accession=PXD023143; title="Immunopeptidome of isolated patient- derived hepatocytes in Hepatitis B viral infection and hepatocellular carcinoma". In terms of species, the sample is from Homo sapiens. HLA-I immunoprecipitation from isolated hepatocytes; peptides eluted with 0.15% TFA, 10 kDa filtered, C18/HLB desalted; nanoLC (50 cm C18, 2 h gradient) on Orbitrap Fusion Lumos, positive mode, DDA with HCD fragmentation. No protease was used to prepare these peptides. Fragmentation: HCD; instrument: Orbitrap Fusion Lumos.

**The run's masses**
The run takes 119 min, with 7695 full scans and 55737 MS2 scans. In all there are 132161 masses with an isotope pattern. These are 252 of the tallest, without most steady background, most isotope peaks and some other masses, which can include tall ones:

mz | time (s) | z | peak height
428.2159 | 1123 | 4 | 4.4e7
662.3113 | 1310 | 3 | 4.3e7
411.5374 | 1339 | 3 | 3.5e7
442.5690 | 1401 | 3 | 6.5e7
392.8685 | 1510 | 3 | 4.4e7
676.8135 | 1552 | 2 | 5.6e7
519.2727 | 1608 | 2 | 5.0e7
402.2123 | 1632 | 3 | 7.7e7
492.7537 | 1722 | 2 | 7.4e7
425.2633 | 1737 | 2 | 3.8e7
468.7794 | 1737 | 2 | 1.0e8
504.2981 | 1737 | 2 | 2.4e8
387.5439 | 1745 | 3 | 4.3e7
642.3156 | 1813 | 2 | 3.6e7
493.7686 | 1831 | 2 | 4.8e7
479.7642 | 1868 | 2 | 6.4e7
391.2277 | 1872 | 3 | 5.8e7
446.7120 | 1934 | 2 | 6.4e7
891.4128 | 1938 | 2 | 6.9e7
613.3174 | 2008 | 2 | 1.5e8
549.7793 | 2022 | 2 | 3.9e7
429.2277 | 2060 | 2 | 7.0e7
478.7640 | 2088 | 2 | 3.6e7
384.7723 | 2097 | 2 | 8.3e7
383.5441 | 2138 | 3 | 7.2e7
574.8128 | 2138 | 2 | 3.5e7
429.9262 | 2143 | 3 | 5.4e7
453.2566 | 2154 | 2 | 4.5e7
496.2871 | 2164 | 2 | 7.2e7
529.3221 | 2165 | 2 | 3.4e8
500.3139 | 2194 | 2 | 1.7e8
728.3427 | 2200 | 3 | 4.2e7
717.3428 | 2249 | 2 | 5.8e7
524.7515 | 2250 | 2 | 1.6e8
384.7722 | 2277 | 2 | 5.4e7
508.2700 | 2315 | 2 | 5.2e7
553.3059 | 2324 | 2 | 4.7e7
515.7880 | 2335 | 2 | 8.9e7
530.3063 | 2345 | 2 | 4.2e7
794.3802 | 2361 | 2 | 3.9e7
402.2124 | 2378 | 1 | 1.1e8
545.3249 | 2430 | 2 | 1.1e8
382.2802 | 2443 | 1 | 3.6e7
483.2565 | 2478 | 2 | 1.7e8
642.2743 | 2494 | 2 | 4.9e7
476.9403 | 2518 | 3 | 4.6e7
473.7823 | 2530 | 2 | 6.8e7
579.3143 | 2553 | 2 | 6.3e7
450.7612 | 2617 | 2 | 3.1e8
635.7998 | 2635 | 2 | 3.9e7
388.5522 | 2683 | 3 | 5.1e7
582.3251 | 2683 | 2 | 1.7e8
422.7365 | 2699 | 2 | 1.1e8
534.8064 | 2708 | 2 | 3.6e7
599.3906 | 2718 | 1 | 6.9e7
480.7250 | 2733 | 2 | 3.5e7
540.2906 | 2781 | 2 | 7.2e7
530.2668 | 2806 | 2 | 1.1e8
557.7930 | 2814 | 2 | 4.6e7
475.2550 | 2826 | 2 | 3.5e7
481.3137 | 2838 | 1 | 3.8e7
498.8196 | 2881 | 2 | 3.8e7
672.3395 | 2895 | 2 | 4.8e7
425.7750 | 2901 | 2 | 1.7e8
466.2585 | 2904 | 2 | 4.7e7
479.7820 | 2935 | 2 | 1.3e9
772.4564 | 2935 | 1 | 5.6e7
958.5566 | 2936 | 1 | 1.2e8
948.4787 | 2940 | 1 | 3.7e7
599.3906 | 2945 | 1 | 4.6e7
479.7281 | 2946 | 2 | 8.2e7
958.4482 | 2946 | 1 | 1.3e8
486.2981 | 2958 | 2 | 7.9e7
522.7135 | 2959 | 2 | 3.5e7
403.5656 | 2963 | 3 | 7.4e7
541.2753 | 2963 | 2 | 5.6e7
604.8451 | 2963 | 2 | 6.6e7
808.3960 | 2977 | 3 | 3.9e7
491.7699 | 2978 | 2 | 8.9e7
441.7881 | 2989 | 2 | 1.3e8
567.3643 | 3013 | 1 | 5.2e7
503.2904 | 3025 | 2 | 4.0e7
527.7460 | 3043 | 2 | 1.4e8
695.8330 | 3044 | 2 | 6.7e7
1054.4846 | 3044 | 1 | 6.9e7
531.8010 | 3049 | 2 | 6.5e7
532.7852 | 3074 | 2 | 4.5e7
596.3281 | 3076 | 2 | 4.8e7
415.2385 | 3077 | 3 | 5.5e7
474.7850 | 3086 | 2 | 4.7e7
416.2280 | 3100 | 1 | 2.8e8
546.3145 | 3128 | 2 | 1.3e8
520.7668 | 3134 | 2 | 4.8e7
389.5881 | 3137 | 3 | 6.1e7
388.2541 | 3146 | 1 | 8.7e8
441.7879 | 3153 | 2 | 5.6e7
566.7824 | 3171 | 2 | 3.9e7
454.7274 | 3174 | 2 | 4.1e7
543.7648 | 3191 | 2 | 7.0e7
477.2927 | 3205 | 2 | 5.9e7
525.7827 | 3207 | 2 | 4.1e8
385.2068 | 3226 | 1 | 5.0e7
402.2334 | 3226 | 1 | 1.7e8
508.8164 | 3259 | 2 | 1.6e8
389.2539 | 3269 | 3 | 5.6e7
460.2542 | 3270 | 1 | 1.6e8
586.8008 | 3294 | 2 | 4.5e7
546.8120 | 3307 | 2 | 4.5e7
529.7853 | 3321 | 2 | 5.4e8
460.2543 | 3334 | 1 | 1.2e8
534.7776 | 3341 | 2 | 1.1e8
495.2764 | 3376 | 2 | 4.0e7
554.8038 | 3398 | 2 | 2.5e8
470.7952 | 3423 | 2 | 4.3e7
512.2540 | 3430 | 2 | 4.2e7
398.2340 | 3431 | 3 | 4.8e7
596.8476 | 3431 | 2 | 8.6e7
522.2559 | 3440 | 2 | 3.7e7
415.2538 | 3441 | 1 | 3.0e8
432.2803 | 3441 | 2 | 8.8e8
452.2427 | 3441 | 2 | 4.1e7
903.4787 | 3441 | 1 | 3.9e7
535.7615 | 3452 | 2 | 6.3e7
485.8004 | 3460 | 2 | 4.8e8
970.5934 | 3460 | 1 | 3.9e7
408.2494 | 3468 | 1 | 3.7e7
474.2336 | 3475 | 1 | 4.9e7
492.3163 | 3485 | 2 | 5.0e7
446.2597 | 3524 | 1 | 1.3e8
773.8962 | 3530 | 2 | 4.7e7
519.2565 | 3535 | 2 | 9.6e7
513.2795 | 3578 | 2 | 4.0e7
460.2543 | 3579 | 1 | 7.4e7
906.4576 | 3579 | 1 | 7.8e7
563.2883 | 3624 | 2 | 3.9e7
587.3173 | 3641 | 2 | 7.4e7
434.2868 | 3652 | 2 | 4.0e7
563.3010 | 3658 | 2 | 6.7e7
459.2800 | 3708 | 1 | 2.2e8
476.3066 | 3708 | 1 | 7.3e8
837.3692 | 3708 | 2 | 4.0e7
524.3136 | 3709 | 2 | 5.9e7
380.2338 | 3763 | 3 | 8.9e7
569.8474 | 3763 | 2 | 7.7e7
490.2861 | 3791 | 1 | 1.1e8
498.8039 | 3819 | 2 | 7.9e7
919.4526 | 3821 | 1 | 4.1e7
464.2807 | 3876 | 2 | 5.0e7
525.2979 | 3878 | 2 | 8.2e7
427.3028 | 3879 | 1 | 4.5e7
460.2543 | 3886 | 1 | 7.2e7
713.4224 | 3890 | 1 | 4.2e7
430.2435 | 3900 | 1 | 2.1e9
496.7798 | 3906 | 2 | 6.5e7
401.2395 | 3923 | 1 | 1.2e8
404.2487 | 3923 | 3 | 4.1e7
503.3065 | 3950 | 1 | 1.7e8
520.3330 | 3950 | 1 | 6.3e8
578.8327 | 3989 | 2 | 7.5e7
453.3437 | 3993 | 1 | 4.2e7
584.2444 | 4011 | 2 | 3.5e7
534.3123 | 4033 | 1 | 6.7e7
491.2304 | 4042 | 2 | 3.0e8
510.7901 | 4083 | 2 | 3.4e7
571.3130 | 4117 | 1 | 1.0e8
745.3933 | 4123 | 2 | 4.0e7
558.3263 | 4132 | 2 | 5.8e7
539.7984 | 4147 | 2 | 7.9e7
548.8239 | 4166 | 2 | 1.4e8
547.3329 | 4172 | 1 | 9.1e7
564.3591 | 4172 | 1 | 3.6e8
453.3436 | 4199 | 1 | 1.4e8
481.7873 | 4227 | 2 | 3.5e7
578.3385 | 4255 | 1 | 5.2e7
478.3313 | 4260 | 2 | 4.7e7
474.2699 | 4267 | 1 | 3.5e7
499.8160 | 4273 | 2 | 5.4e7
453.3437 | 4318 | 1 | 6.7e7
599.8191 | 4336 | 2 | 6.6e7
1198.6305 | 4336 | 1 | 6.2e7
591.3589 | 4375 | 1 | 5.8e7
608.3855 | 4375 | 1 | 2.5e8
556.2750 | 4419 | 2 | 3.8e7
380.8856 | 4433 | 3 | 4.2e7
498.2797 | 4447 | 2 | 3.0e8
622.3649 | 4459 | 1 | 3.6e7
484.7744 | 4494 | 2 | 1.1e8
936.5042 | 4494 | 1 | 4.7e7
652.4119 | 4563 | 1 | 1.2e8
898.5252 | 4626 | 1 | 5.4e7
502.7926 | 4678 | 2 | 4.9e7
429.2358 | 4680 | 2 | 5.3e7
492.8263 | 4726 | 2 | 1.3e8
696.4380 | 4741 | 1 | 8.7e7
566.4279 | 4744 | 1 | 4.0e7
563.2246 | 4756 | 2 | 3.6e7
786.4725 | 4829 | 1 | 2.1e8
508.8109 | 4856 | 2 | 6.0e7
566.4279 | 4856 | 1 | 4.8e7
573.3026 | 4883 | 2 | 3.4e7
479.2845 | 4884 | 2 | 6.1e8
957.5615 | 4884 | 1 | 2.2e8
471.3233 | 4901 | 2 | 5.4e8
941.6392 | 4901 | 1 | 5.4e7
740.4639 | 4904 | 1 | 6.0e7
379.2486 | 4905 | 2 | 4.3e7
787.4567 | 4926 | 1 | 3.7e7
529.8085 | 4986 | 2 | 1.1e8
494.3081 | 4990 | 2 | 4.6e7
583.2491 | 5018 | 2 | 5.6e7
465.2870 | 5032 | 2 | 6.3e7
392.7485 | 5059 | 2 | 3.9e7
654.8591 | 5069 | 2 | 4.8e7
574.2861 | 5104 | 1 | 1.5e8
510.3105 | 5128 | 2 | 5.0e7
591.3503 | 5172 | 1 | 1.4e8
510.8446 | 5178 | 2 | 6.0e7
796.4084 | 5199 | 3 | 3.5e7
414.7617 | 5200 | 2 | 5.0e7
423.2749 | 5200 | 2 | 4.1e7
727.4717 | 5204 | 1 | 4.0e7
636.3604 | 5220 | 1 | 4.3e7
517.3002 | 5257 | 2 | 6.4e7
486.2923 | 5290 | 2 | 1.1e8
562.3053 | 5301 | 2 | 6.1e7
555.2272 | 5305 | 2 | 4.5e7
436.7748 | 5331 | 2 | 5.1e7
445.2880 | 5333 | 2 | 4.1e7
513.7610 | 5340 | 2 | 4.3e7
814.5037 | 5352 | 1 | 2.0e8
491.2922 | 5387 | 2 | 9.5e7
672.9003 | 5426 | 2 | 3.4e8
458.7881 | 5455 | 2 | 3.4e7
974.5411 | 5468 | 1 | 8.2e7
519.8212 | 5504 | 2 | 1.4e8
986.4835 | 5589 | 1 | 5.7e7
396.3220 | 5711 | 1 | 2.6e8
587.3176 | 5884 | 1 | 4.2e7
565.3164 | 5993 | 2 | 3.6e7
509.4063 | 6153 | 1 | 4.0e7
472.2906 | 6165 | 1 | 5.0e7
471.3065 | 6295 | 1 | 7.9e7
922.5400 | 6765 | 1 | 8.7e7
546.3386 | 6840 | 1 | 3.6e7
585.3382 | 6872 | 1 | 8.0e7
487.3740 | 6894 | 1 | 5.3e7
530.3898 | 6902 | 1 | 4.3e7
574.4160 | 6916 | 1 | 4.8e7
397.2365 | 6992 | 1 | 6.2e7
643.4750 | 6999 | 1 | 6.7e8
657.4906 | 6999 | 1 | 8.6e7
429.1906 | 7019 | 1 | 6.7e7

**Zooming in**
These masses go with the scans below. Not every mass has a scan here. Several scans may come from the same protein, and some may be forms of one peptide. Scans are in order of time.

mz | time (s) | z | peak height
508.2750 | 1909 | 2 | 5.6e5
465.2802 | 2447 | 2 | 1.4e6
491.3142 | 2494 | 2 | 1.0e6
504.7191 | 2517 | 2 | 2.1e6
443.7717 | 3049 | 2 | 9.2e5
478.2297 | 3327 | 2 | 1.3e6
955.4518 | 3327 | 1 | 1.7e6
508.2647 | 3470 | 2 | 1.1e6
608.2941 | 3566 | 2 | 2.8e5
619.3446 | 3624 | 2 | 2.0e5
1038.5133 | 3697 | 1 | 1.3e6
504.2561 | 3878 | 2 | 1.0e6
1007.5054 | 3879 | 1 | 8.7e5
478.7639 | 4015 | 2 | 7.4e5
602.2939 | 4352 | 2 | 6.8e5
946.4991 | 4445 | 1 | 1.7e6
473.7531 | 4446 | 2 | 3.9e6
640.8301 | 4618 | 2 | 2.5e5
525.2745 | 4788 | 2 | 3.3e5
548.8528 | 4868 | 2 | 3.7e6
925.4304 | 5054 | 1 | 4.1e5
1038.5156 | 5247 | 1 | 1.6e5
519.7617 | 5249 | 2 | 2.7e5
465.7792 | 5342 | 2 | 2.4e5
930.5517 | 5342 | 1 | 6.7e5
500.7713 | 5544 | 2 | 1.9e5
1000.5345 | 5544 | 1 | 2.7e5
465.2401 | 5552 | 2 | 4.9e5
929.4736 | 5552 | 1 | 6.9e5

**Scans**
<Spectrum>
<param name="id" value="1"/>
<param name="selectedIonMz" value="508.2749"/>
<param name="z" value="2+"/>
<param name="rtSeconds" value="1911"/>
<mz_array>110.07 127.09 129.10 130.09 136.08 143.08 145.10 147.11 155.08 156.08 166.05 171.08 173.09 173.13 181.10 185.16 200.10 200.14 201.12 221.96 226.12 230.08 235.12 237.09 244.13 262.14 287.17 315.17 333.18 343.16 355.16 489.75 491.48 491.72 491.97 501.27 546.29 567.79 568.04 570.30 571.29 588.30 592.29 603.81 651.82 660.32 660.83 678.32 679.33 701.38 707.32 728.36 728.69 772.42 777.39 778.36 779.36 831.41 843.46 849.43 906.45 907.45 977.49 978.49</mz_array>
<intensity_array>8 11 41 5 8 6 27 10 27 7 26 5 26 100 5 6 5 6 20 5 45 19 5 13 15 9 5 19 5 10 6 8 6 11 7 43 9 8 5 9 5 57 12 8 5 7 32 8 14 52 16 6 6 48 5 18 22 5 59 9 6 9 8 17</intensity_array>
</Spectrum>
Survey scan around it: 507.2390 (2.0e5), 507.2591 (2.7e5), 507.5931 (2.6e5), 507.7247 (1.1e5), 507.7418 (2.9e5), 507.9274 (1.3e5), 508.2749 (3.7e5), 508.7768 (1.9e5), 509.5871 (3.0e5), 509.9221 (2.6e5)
Top candidate: ATAALSPQEK - high
Protein: Tensin-1 (TNS1, Q9HBL0)
Marked peaks: 147.11 = y1; 501.27 = y4; 588.30 = y5; 701.38 = y6; 772.42 = y7; 843.46 = y8; 173.09 = b2; 244.13 = b3; 315.17 = b4; 129.10 = y1-H2O; 130.09 = y1-NH3; 155.08 = b2-H2O; 226.12 = b3-H2O; 145.10 = a2; 287.17 = a4; 143.08 = AA internal; 173.13 = LS-CO internal; 201.12 = LS internal; 355.16 = PQE internal

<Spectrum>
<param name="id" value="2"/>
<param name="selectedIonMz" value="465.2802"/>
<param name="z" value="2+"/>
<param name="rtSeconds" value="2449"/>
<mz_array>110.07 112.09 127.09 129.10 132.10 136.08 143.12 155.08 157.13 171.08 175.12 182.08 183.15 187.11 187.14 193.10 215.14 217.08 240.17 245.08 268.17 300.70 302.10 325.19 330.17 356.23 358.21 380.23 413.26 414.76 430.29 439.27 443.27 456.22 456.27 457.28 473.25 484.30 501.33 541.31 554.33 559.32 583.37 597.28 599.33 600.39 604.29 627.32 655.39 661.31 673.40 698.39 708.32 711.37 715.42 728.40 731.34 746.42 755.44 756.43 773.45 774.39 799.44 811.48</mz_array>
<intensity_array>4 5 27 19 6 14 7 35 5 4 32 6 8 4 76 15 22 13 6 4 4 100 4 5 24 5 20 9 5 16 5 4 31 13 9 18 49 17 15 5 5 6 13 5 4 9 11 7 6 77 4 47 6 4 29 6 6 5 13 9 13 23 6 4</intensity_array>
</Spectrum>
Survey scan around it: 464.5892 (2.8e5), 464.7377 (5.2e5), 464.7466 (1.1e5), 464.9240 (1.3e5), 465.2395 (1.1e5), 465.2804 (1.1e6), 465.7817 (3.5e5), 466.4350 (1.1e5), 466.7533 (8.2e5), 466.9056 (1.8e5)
Top candidate: TLDVAVRR - high
Protein: Polyamine deacetylase HDAC10 (HDAC10, Q969S8)
Marked peaks: 175.12 = y1; 430.29 = y3; 501.33 = y4; 600.39 = y5; 300.70 = y5++; 715.42 = y6; 358.21 = y6++; 414.76 = y7++; 215.14 = b2; 330.17 = b3; 755.44 = b7; 413.26 = y3-NH3; 484.30 = y4-NH3; 583.37 = y5-NH3; 698.39 = y6-NH3; 811.48 = y7-NH3; 187.14 = a2; 456.27 = parent-H2O++; 112.09 = imm(R-NH3)

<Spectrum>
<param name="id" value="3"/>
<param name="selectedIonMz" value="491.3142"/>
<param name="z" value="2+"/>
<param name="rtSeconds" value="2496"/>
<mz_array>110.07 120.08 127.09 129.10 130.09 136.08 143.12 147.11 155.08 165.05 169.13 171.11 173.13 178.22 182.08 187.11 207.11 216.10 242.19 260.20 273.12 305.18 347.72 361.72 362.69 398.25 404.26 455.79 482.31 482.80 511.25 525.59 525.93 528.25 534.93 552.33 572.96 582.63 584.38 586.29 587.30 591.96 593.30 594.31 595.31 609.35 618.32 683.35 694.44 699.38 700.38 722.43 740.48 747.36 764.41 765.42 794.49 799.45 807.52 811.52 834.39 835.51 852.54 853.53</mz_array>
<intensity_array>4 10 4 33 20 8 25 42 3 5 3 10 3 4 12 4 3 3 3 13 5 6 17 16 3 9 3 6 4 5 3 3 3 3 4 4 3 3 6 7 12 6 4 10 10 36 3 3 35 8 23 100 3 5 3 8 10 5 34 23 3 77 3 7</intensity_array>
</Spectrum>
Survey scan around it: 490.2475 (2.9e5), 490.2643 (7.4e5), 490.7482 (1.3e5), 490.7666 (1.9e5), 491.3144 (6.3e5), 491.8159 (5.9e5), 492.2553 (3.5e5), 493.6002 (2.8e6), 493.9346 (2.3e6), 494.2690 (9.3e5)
Top candidate: AVARPNLLK - high
Protein: Arf-GAP with Rho-GAP domain, ANK repeat and PH domain-containing protein 3 (ARAP3, Q8WWN8)
Marked peaks: 147.11 = y1; 260.20 = y2; 584.38 = y5; 740.48 = y6; 811.52 = y7; 455.79 = y8++; 171.11 = b2; 398.25 = b4; 609.35 = b6; 305.18 = b6++; 722.43 = b7; 361.72 = b7++; 835.51 = b8; 129.10 = y1-H2O; 130.09 = y1-NH3; 242.19 = y2-H2O; 794.49 = y7-NH3; 143.12 = a2; 694.44 = a7; 807.52 = a8; 482.31 = parent-H2O++; 482.80 = parent-NH3++

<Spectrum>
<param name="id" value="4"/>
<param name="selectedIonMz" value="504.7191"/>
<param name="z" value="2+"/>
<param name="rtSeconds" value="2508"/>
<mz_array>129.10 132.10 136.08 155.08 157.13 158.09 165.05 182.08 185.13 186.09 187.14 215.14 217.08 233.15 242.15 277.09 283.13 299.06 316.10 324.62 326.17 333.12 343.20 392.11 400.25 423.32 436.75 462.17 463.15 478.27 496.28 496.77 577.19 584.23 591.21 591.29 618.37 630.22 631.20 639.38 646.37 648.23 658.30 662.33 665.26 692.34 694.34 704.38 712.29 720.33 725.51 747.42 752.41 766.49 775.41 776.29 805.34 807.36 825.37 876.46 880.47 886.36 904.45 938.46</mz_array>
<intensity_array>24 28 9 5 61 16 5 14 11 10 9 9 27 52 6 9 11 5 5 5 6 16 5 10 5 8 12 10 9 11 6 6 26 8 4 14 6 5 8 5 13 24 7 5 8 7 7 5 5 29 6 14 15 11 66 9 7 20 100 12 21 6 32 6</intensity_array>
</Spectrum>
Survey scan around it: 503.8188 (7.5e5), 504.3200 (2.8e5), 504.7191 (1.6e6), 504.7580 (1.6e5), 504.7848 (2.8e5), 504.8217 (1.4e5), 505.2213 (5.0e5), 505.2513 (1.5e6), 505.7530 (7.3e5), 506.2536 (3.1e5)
Top candidate: NAM[Oxidation]EDAQTL - high
Protein: Annexin A4 (ANXA4, P09525)
Marked peaks: 132.10 = y1; 233.15 = y2; 186.09 = b2; 333.12 = b3; 462.17 = b4; 577.19 = b5; 648.23 = b6; 776.29 = b7; 215.14 = y2-H2O; 343.20 = y3-H2O; 658.30 = y6-H2O; 805.34 = y7-H2O; 316.10 = b3-NH3; 584.23 = b6-CH4SO; 630.22 = b6-H2O; 631.20 = b6-NH3; 712.29 = b7-CH4SO; 158.09 = a2; 392.11 = M[Oxidation]ED internal; 463.15 = AM[Oxidation]ED internal

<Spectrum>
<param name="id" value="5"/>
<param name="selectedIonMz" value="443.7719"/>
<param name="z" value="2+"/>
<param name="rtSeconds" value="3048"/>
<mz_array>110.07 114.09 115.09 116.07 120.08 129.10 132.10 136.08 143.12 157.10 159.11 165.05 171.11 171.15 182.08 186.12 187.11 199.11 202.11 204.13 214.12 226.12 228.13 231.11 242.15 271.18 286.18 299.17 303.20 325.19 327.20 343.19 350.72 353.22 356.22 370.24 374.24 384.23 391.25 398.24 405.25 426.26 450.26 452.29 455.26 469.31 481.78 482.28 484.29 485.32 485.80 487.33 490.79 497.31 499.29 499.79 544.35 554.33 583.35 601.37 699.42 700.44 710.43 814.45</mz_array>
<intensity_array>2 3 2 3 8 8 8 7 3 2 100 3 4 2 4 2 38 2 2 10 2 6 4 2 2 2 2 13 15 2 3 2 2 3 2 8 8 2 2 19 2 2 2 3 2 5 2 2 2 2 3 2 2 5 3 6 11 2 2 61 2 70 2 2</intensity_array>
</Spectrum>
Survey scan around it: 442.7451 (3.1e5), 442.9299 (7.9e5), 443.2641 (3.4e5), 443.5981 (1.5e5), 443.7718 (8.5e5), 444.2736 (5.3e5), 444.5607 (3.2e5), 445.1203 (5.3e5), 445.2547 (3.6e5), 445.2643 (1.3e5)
Top candidate: SVVGGLAVGK - high
Protein: H(+)/Cl(-) exchange transporter 7 (CLCN7, P51798)
Marked peaks: 204.13 = y2; 303.20 = y3; 374.24 = y4; 487.33 = y5; 544.35 = y6; 601.37 = y7; 700.44 = y8; 350.72 = y8++; 187.11 = b2; 286.18 = b3; 129.10 = y1-H2O; 186.12 = y2-H2O; 325.19 = b4-H2O; 159.11 = a2; 143.12 = GL-CO internal; 157.10 = VG internal; 171.11 = GL internal; 214.12 = VGG internal; 228.13 = GGL internal; 242.15 = GLA internal; 299.17 = GGLA internal; 327.20 = VGGL internal

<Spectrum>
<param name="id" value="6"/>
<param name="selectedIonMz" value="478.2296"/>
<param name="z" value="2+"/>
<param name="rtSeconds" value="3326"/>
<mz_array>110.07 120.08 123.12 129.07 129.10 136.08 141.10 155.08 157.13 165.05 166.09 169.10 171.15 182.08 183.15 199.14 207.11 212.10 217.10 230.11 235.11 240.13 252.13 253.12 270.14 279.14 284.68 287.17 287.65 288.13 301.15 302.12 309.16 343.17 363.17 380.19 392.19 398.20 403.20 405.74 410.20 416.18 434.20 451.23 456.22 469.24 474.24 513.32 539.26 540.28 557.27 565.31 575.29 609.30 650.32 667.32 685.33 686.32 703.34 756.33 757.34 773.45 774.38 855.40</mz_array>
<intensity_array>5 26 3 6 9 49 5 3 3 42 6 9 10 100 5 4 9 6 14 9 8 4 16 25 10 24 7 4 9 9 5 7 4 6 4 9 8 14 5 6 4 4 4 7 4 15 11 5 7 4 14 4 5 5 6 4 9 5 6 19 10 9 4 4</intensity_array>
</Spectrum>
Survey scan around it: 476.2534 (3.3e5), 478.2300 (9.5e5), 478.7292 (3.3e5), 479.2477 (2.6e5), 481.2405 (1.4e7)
Top candidate: FSAPATQAY - high
Protein: Tensin-1 (TNS1, Q9HBL0)
Marked peaks: 182.08 = y1; 253.12 = y2; 650.32 = y6; 235.11 = b2; 403.20 = b4; 474.24 = b5; 575.29 = b6; 703.34 = b7; 774.38 = b8; 363.17 = y3-H2O; 217.10 = b2-H2O; 288.13 = b3-H2O; 456.22 = b5-H2O; 557.27 = b6-H2O; 685.33 = b7-H2O; 686.32 = b7-NH3; 207.11 = a2; 141.10 = AP-CO internal; 169.10 = AP internal; 212.10 = TQ-H2O internal; 230.11 = TQ internal; 240.13 = APA internal; 252.13 = PAT-H2O internal; 270.14 = PAT internal; 301.15 = ATQ internal; 398.20 = PATQ internal; 469.24 = PATQA internal; 120.08 = imm(F); 136.08 = imm(Y)

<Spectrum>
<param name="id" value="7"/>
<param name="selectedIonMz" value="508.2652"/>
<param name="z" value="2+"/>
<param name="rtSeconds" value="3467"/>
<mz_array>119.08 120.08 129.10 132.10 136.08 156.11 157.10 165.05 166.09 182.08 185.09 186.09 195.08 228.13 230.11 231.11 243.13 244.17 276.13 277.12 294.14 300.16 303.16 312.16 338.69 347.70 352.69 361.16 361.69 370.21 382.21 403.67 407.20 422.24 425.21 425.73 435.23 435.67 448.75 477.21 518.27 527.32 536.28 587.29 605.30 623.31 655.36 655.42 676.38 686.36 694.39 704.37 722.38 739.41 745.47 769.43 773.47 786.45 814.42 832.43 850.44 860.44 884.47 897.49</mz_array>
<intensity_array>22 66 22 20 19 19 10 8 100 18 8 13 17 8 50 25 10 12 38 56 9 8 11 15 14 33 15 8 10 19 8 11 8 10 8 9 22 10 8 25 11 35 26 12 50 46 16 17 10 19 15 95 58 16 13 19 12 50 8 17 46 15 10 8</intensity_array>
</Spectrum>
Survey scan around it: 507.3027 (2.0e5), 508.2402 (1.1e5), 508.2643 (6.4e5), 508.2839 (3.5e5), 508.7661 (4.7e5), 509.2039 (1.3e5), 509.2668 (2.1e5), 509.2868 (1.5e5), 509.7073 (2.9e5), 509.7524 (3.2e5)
Top candidate: unassigned

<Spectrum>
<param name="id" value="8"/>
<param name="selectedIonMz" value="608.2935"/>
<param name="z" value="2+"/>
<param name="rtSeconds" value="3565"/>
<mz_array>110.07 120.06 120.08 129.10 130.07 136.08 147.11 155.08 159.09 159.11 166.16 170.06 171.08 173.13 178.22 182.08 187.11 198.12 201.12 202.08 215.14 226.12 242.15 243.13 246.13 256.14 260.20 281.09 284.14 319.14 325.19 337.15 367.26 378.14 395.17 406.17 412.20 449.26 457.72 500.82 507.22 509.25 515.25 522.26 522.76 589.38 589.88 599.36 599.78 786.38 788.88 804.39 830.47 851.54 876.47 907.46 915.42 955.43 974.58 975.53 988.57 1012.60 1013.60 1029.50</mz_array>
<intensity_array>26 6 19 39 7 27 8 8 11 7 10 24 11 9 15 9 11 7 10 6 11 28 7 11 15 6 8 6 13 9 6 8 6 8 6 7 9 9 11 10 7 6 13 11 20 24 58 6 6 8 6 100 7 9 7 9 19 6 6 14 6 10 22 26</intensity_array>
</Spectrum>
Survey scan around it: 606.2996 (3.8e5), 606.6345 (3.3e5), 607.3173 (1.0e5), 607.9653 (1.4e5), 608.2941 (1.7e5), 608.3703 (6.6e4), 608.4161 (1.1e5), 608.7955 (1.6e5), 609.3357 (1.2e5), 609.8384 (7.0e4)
Top candidate: WPQPVTTSHY - high
Protein: Tensin-1 (TNS1, Q9HBL0)
Marked peaks: 182.08 = y1; 319.14 = y2; 406.17 = y3; 507.22 = y4; 804.39 = y7; 1029.50 = y9; 515.25 = y9++; 284.14 = b2; 412.20 = b3; 509.25 = b4; 786.38 = y7-H2O; 915.42 = y8-NH3; 457.72 = y8-H2O++; 395.17 = b3-NH3; 256.14 = a2; 599.78 = parent-NH3++; 325.19 = QPV internal; 110.07 = imm(H); 136.08 = imm(Y); 159.09 = imm(W)

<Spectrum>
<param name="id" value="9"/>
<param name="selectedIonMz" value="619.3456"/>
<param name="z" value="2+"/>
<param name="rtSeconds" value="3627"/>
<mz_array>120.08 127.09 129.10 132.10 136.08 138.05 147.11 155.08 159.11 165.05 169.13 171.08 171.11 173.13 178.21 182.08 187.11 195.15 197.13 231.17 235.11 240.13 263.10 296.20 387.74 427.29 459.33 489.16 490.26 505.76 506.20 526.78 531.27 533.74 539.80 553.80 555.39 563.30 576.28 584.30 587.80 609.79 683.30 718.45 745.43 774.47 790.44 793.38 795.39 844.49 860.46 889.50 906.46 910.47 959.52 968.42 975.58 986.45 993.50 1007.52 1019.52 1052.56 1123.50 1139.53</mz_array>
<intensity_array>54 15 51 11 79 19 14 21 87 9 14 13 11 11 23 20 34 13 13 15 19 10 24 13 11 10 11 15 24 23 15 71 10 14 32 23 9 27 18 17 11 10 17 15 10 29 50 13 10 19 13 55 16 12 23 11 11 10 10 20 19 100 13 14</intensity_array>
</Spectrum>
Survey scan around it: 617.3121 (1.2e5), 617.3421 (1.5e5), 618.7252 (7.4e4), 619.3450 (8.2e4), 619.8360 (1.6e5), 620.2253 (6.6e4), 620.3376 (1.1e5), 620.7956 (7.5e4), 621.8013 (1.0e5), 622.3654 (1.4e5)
Top candidate: FDEKYKPVVL - high
Protein: Mitochondrial import inner membrane translocase subunit Tim29 (TIMM29, Q9BSF4)
Marked peaks: 132.10 = y1; 231.17 = y2; 427.29 = y4; 555.39 = y5; 718.45 = y6; 975.58 = y8; 263.10 = b2; 683.30 = b5; 1007.52 = b8; 553.80 = b9++; 793.38 = b6-H2O; 235.11 = a2; 296.20 = PVV internal; 120.08 = imm(F); 136.08 = imm(Y)

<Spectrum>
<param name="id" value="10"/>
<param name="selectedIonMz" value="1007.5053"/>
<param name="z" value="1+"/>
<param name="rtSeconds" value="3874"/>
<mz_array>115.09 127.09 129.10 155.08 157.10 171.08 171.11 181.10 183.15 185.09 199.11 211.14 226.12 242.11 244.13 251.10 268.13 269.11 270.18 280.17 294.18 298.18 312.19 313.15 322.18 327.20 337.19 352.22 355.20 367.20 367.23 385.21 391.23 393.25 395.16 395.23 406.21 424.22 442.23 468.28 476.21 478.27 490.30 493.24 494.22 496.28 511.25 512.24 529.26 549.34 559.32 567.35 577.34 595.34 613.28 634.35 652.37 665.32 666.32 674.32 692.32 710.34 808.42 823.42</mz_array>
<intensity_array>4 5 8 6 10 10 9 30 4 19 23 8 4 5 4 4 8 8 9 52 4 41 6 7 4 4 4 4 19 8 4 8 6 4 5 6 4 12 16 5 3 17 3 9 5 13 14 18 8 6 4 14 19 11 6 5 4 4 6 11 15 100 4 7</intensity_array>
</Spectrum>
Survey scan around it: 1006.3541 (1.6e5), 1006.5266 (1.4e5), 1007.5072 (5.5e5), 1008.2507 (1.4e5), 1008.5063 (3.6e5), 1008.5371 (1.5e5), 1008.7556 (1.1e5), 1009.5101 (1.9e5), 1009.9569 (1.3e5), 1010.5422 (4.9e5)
Top candidate: SPLPTVGSSY - high
Protein: Tensin-1 (TNS1, Q9HBL0)
Marked peaks: 269.11 = y2; 512.24 = y5; 613.28 = y6; 710.34 = y7; 823.42 = y8; 185.09 = b2; 298.18 = b3; 395.23 = b4; 496.28 = b5; 595.34 = b6; 652.37 = b7; 251.10 = y2-H2O; 395.16 = y4-H2O; 494.22 = y5-H2O; 692.32 = y7-H2O; 478.27 = b5-H2O; 577.34 = b6-H2O; 634.35 = b7-H2O; 808.42 = b9-H2O; 157.10 = a2; 270.18 = a3; 367.23 = a4; 468.28 = a5; 567.35 = a6; 171.11 = PT-CO internal; 181.10 = PT-H2O internal; 183.15 = PL-CO internal; 199.11 = PT internal; 211.14 = PL internal; 226.12 = VGS-H2O internal; 244.13 = VGS internal; 294.18 = LPT-H2O internal; 312.19 = LPT internal; 355.20 = PTVG internal; 442.23 = PTVGS internal; 529.26 = PTVGSS internal

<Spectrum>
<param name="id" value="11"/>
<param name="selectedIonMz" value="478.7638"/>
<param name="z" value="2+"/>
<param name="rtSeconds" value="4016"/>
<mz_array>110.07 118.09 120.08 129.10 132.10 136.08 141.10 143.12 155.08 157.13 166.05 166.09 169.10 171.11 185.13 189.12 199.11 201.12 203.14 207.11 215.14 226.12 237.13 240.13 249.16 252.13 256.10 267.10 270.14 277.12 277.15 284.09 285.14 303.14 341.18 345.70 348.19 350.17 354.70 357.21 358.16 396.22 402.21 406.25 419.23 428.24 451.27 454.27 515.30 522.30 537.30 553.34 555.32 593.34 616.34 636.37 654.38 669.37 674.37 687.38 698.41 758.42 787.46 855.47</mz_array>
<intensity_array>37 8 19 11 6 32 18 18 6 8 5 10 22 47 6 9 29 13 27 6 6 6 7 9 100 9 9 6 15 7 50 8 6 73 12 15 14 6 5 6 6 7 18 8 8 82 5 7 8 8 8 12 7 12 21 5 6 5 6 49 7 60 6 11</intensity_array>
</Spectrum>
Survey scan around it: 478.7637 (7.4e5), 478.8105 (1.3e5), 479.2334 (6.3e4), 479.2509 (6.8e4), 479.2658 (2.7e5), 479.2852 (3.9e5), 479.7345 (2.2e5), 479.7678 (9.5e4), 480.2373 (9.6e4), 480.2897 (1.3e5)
Top candidate: TPAATIVHF - high
Protein: Tensin-1 (TNS1, Q9HBL0)
Marked peaks: 166.09 = y1; 303.14 = y2; 402.21 = y3; 515.30 = y4; 616.34 = y5; 687.38 = y6; 758.42 = y7; 855.47 = y8; 428.24 = y8++; 199.11 = b2; 270.14 = b3; 341.18 = b4; 555.32 = b6; 654.38 = b7; 396.22 = b8++; 285.14 = y2-H2O; 669.37 = y6-H2O; 419.23 = y8-H2O++; 252.13 = b3-H2O; 537.30 = b6-H2O; 636.37 = b7-H2O; 171.11 = a2; 141.10 = PA-CO internal; 169.10 = PA internal; 215.14 = TI internal; 237.13 = VH internal; 240.13 = PAA internal; 357.21 = AATI internal; 451.27 = TIVH internal; 454.27 = PAATI internal; 553.34 = PAATIV internal; 110.07 = imm(H); 120.08 = imm(F)

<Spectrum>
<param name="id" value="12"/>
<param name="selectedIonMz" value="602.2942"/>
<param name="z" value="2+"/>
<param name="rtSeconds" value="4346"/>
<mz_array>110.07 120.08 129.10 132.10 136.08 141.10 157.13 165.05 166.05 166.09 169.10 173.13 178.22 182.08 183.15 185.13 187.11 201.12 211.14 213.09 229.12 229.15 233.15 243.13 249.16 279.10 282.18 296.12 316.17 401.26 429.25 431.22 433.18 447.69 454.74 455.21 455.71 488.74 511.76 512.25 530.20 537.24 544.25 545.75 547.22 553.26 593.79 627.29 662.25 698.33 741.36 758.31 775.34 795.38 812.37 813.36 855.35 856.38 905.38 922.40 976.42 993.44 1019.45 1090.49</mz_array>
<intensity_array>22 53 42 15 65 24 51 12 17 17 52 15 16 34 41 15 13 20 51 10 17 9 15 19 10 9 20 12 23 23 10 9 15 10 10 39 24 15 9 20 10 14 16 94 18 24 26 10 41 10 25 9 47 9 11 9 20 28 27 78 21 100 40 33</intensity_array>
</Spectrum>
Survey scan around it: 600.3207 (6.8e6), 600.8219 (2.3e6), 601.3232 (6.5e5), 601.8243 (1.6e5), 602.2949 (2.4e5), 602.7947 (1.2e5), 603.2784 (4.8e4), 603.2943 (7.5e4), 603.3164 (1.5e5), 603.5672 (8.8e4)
Top candidate: LPAFLDNHNY - high
Protein: Ubiquitin carboxyl-terminal hydrolase BAP1 (BAP1, Q92560)
Marked peaks: 182.08 = y1; 296.12 = y2; 433.18 = y3; 547.22 = y4; 662.25 = y5; 775.34 = y6; 922.40 = y7; 993.44 = y8; 1090.49 = y9; 545.75 = y9++; 211.14 = b2; 282.18 = b3; 429.25 = b4; 454.74 = b8++; 511.76 = b9++; 279.10 = y2-NH3; 530.20 = y4-NH3; 758.31 = y6-NH3; 905.38 = y7-NH3; 976.42 = y8-NH3; 537.24 = y9-NH3++; 183.15 = a2; 401.26 = a4; 593.79 = parent-NH3++; 141.10 = PA-CO internal; 169.10 = PA internal; 201.12 = LD-CO internal; 229.12 = LD internal; 316.17 = PAF internal; 110.07 = imm(H); 120.08 = imm(F); 136.08 = imm(Y)

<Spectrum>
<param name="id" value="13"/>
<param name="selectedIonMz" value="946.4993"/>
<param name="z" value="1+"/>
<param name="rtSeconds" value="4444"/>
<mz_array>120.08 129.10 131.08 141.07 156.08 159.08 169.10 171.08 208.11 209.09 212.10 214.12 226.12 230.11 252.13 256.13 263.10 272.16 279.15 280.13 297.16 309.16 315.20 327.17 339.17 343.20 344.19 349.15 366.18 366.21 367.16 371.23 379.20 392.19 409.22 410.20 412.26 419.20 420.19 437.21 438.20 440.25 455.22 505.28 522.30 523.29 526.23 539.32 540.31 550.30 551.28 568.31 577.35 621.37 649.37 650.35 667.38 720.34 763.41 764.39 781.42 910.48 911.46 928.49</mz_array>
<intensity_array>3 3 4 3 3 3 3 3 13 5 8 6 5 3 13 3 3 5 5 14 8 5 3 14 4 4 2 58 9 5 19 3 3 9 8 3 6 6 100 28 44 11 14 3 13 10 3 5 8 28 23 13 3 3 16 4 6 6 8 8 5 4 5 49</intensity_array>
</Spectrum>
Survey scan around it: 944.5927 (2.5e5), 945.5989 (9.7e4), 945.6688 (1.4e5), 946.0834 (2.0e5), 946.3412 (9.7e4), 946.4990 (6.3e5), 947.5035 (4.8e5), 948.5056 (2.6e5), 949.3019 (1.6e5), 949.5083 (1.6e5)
Top candidate: QPASAIVNF - high
Protein: Tensin-1 (TNS1, Q9HBL0) (or a close relative)
Marked peaks: 280.13 = y2; 379.20 = y3; 650.35 = y6; 226.12 = b2; 297.16 = b3; 455.22 = b5; 568.31 = b6; 667.38 = b7; 781.42 = b8; 366.18 = b4-H2O; 367.16 = b4-NH3; 437.21 = b5-H2O; 438.20 = b5-NH3; 550.30 = b6-H2O; 551.28 = b6-NH3; 649.37 = b7-H2O; 763.41 = b8-H2O; 764.39 = b8-NH3; 540.31 = a6; 928.49 = parent-H2O; 131.08 = AS-CO internal; 141.07 = AS-H2O internal; 159.08 = AS internal; 169.10 = PA internal; 212.10 = ASA-H2O internal; 214.12 = VN internal; 230.11 = ASA internal; 256.13 = PAS internal; 272.16 = SAI internal; 327.17 = PASA internal; 343.20 = ASAI internal; 371.23 = SAIV internal; 440.25 = PASAI internal; 539.32 = PASAIV internal; 120.08 = imm(F)

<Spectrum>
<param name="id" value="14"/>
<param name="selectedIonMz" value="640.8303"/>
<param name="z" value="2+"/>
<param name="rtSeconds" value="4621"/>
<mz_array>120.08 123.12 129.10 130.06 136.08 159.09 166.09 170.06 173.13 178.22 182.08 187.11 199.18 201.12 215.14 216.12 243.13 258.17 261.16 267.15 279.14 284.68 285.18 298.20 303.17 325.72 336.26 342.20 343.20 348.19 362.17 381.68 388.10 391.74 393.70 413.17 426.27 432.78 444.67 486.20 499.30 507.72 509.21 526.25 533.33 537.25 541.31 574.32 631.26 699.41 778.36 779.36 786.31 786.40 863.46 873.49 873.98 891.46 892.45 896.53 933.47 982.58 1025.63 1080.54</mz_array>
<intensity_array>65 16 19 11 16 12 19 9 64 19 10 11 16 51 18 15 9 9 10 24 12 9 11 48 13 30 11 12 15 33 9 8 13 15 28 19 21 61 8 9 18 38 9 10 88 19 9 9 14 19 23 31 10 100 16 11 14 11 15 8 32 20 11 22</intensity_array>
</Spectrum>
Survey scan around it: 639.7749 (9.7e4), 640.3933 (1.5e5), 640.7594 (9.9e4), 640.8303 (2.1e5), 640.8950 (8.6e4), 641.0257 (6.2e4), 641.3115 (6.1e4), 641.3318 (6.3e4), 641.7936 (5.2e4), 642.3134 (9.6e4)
Top candidate: SLFFPDEAINK - high
Protein: Glutamate--cysteine ligase catalytic subunit (GCLC, P48506)
Marked peaks: 261.16 = y2; 574.32 = y5; 786.40 = y7; 393.70 = y7++; 933.47 = y8; 1080.54 = y9; 201.12 = b2; 348.19 = b3; 129.10 = y1-H2O; 173.13 = a2; 413.17 = PDEA internal; 526.25 = PDEAI internal; 120.08 = imm(F)

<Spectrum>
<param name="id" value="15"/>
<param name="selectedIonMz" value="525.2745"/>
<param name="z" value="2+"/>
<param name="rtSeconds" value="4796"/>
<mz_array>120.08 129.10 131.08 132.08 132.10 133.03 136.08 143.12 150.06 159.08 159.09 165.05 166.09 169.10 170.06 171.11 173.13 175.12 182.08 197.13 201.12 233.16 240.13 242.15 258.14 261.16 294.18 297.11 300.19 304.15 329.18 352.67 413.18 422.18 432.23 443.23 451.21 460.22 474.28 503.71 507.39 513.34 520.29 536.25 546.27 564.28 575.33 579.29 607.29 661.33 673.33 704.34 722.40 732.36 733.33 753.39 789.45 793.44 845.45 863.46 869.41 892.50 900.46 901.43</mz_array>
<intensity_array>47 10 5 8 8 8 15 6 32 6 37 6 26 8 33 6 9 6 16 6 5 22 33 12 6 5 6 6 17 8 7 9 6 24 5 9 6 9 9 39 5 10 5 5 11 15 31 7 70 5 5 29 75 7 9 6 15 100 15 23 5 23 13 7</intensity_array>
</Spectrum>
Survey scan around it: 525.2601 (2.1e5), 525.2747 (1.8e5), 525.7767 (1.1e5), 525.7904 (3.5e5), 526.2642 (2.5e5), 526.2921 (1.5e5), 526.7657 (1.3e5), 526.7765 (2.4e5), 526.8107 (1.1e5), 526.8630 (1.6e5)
Top candidate: WPDLHTPAL - fairly high
Protein: Tensin-1 (TNS1, Q9HBL0)
Marked peaks: 132.10 = y1; 300.19 = y3; 863.46 = y8; 432.23 = y8++; 520.29 = y5-H2O; 845.45 = y8-H2O; 159.09 = imm(W)

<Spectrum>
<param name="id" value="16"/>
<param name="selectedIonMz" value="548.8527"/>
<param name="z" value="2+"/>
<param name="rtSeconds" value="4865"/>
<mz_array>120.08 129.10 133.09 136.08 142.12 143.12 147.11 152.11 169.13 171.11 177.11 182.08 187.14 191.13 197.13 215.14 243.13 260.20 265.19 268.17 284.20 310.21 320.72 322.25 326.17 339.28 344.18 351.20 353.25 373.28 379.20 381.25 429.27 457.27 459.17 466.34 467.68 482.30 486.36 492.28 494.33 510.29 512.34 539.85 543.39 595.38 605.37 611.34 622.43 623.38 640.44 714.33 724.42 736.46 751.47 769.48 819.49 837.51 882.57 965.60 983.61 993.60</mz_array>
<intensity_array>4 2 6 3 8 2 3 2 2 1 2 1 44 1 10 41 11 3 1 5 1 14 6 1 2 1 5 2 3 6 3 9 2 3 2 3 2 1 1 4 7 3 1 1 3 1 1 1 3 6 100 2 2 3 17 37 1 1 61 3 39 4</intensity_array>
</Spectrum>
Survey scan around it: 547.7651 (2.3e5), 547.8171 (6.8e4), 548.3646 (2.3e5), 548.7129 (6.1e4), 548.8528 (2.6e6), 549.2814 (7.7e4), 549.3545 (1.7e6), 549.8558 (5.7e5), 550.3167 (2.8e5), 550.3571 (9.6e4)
Top candidate: ITIEPGLLLK - high
Protein: Tensin-1 (TNS1, Q9HBL0)
Marked peaks: 147.11 = y1; 260.20 = y2; 373.28 = y3; 486.36 = y4; 543.39 = y5; 640.44 = y6; 320.72 = y6++; 769.48 = y7; 882.57 = y8; 983.61 = y9; 215.14 = b2; 457.27 = b4; 611.34 = b6; 724.42 = b7; 837.51 = b8; 129.10 = y1-H2O; 751.47 = y7-H2O; 965.60 = y9-H2O; 197.13 = b2-H2O; 310.21 = b3-H2O; 187.14 = a2; 429.27 = a4; 539.85 = parent-H2O++; 143.12 = GL-CO internal; 171.11 = GL internal; 243.13 = IE internal; 268.17 = PGL internal; 284.20 = GLL internal; 326.17 = TIE-H2O internal; 344.18 = TIE internal; 381.25 = PGLL internal; 494.33 = PGLLL internal

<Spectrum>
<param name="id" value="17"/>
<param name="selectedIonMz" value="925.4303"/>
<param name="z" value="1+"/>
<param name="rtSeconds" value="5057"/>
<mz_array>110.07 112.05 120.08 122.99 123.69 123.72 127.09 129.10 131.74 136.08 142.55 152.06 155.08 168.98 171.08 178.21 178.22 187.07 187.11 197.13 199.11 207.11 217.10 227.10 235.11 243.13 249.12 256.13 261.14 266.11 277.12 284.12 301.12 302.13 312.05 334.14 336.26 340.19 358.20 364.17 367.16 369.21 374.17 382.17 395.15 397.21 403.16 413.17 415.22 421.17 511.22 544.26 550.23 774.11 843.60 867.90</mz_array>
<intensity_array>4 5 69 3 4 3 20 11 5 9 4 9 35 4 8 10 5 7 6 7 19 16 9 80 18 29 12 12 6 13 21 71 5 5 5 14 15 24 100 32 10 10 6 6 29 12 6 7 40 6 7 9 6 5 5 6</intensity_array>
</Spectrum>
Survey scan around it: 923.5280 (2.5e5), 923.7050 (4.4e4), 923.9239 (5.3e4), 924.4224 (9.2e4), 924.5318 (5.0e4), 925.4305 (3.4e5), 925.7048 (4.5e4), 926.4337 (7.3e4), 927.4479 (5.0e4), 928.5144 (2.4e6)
Top candidate: FSFEGPEI - fairly high
Protein: Nucleosome assembly protein 1-like 4 (NAP1L4, Q99733)
Marked peaks: 261.14 = y2; 358.20 = y3; 415.22 = y4; 544.26 = y5; 235.11 = b2; 382.17 = b3; 511.22 = b4; 243.13 = y2-H2O; 340.19 = y3-H2O; 397.21 = y4-H2O; 550.23 = b5-H2O; 207.11 = a2; 266.11 = EGP-H2O internal; 284.12 = EGP internal; 334.14 = FEG internal; 413.17 = EGPE internal; 421.17 = SFEG internal; 120.08 = imm(F)

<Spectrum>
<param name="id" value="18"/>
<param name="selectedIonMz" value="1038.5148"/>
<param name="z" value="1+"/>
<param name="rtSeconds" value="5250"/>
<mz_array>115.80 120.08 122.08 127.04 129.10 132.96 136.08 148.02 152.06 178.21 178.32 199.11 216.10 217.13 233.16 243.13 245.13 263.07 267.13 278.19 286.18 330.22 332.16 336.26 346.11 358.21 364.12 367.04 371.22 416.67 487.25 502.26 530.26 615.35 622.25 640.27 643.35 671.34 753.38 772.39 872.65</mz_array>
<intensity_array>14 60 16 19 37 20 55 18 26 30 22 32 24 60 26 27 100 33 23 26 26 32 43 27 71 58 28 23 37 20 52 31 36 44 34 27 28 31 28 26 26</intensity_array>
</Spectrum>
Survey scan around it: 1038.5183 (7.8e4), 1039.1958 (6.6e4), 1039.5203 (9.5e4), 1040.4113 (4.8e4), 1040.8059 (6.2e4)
Top candidate: TPSPFIETF - high
Protein: Glutamate--cysteine ligase catalytic subunit (GCLC, P48506)
Marked peaks: 267.13 = y2; 753.38 = y6; 199.11 = b2; 530.26 = b5; 643.35 = b6; 772.39 = b7; 502.26 = a5; 615.35 = a6; 120.08 = imm(F)

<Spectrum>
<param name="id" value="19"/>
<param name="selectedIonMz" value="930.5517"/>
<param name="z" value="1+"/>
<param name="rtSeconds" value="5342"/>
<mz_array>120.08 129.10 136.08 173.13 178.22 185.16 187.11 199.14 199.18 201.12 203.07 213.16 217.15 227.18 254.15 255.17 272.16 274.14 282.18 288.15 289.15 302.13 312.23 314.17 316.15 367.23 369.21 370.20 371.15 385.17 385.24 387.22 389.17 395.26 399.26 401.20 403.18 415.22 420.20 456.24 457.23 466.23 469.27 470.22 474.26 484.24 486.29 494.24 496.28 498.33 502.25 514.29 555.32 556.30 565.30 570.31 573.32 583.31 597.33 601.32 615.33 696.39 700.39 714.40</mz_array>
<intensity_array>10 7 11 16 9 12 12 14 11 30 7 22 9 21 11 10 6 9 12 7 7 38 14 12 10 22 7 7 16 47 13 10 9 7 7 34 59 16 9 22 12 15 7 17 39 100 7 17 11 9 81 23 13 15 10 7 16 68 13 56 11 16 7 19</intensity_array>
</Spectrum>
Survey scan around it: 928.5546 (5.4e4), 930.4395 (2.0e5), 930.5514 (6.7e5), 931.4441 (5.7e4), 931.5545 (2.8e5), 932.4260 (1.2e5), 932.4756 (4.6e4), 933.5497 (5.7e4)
Top candidate: SLSDVVIVV - high
Protein: Long-chain specific acyl-CoA dehydrogenase, mitochondrial (ACADL, P28330)
Marked peaks: 217.15 = y2; 201.12 = b2; 288.15 = b3; 403.18 = b4; 502.25 = b5; 601.32 = b6; 714.40 = b7; 199.14 = y2-H2O; 312.23 = y3-H2O; 385.17 = b4-H2O; 484.24 = b5-H2O; 583.31 = b6-H2O; 696.39 = b7-H2O; 173.13 = a2; 474.26 = a5; 573.32 = a6; 185.16 = VI-CO internal; 203.07 = SD internal; 213.16 = VI internal; 302.13 = SDV internal; 314.17 = DVV internal; 316.15 = LSD internal; 401.20 = SDVV internal; 415.22 = LSDV internal

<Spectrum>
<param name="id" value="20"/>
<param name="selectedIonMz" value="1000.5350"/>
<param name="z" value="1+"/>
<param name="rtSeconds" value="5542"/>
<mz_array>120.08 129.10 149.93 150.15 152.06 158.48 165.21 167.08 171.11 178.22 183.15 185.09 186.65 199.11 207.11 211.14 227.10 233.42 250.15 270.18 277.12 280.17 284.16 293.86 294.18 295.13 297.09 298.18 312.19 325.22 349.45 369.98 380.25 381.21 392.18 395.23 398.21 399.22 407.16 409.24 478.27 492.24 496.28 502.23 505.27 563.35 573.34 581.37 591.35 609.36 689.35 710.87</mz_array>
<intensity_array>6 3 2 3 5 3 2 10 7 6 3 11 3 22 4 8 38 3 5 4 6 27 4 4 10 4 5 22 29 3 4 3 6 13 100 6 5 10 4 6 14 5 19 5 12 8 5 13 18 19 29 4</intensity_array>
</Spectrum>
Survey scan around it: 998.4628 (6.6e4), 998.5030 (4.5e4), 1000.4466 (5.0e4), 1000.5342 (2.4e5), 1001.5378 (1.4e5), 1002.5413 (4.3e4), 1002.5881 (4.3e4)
Top candidate: TPIPSLPEF - high
Protein: Tensin-1 (TNS1, Q9HBL0)
Marked peaks: 295.13 = y2; 392.18 = y3; 505.27 = y4; 689.35 = y6; 199.11 = b2; 312.19 = b3; 409.24 = b4; 496.28 = b5; 609.36 = b6; 277.12 = y2-H2O; 478.27 = b5-H2O; 591.35 = b6-H2O; 171.11 = a2; 581.37 = a6; 167.08 = PS-H2O internal; 183.15 = PI-CO internal; 185.09 = PS internal; 211.14 = PI internal; 227.10 = PE internal; 280.17 = IPS-H2O internal; 298.18 = IPS internal; 395.23 = PIPS internal; 120.08 = imm(F)

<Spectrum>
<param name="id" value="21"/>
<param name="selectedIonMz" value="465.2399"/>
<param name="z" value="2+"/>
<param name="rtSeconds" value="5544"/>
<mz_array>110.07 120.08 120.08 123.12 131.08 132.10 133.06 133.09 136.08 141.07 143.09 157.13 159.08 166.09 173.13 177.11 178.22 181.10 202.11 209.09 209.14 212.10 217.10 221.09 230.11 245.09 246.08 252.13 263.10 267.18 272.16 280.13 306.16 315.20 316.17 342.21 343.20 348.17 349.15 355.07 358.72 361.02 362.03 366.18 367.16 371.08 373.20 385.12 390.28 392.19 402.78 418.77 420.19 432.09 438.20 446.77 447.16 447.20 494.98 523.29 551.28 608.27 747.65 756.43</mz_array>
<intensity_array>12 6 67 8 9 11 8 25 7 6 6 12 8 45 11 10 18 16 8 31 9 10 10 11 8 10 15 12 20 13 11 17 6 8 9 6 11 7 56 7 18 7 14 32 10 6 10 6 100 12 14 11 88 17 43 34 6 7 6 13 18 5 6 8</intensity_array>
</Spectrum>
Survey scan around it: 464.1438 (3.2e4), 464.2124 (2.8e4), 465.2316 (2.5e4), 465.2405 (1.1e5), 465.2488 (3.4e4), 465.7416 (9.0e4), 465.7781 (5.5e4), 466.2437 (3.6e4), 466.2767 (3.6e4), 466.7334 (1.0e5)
Compared with scan 13, this peptide measures about 17.03 Da lighter. Shifted by that mass: that scan's b2 to 209.09, b3 to 280.13, b5 to 438.20, b6 to 551.28.
Top candidate: [Gln->pyro-Glu]-QPASAIVNF - high
Protein: Tensin-1 (TNS1, Q9HBL0) (or a close relative)
Marked peaks: 166.09 = y1; 209.09 = b2; 280.13 = b3; 367.16 = b4; 438.20 = b5; 551.28 = b6; 263.10 = b3-NH3; 349.15 = b4-H2O; 420.19 = b5-H2O; 181.10 = a2; 252.13 = a3; 523.29 = a6; 212.10 = ASA-H2O internal; 230.11 = ASA internal; 272.16 = SAI internal; 343.20 = ASAI internal; 120.08 = imm(F)

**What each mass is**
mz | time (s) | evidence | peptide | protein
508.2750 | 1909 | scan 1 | ATAALSPQEK | TNS1
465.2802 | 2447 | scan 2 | TLDVAVRR | HDAC10
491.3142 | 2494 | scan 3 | AVARPNLLK | ARAP3
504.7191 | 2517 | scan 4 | NAM[Oxidation]EDAQTL | ANXA4
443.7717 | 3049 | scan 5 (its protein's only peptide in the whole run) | SVVGGLAVGK | CLCN7 (rests on one peptide)
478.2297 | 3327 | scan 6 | FSAPATQAY | TNS1
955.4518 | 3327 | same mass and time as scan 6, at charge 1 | FSAPATQAY | TNS1
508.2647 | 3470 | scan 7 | unassigned | -
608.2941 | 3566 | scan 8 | WPQPVTTSHY | TNS1
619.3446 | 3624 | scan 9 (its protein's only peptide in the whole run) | FDEKYKPVVL | TIMM29 (rests on one peptide)
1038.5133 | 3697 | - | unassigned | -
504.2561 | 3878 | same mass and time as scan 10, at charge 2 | SPLPTVGSSY | TNS1
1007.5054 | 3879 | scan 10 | SPLPTVGSSY | TNS1
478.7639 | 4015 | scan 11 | TPAATIVHF | TNS1
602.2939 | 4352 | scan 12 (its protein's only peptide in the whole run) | LPAFLDNHNY | BAP1 (rests on one peptide)
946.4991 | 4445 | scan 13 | QPASAIVNF | TNS1 (or a close relative)
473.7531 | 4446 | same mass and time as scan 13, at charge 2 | QPASAIVNF | TNS1 (or a close relative)
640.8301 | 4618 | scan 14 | SLFFPDEAINK | GCLC
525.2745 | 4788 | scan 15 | WPDLHTPAL | TNS1
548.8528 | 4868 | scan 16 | ITIEPGLLLK | TNS1
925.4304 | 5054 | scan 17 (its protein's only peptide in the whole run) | FSFEGPEI | NAP1L4 (rests on one peptide)
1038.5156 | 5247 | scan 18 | TPSPFIETF | GCLC
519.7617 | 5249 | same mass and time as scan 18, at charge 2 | TPSPFIETF | GCLC
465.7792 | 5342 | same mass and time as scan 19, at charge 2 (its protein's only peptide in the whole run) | SLSDVVIVV | ACADL (rests on one peptide)
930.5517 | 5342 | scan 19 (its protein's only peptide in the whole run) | SLSDVVIVV | ACADL (rests on one peptide)
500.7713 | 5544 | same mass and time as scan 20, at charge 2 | TPIPSLPEF | TNS1
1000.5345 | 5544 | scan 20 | TPIPSLPEF | TNS1
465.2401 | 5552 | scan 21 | [Gln->pyro-Glu]-QPASAIVNF | TNS1 (or a close relative)
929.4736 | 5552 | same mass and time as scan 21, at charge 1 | [Gln->pyro-Glu]-QPASAIVNF | TNS1 (or a close relative)

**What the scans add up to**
- Scans 1, 6, 8, 10, 11, 13, 15, 16, 20 and 21: 9 peptides of Tensin-1 (TNS1, Q9HBL0). These scans cover residues 204-212, 359-368, 553-562, 725-734, 813-821, 1151-1159, 1239-1248, 1735-1743 and 1819-1827 of its 1839 residues. 1 of the peptides could also come from a close relative.
- Scans 14 and 18: 2 peptides of Glutamate--cysteine ligase catalytic subunit (GCLC, P48506). These scans cover residues 172-182 and 213-221 of its 637 residues.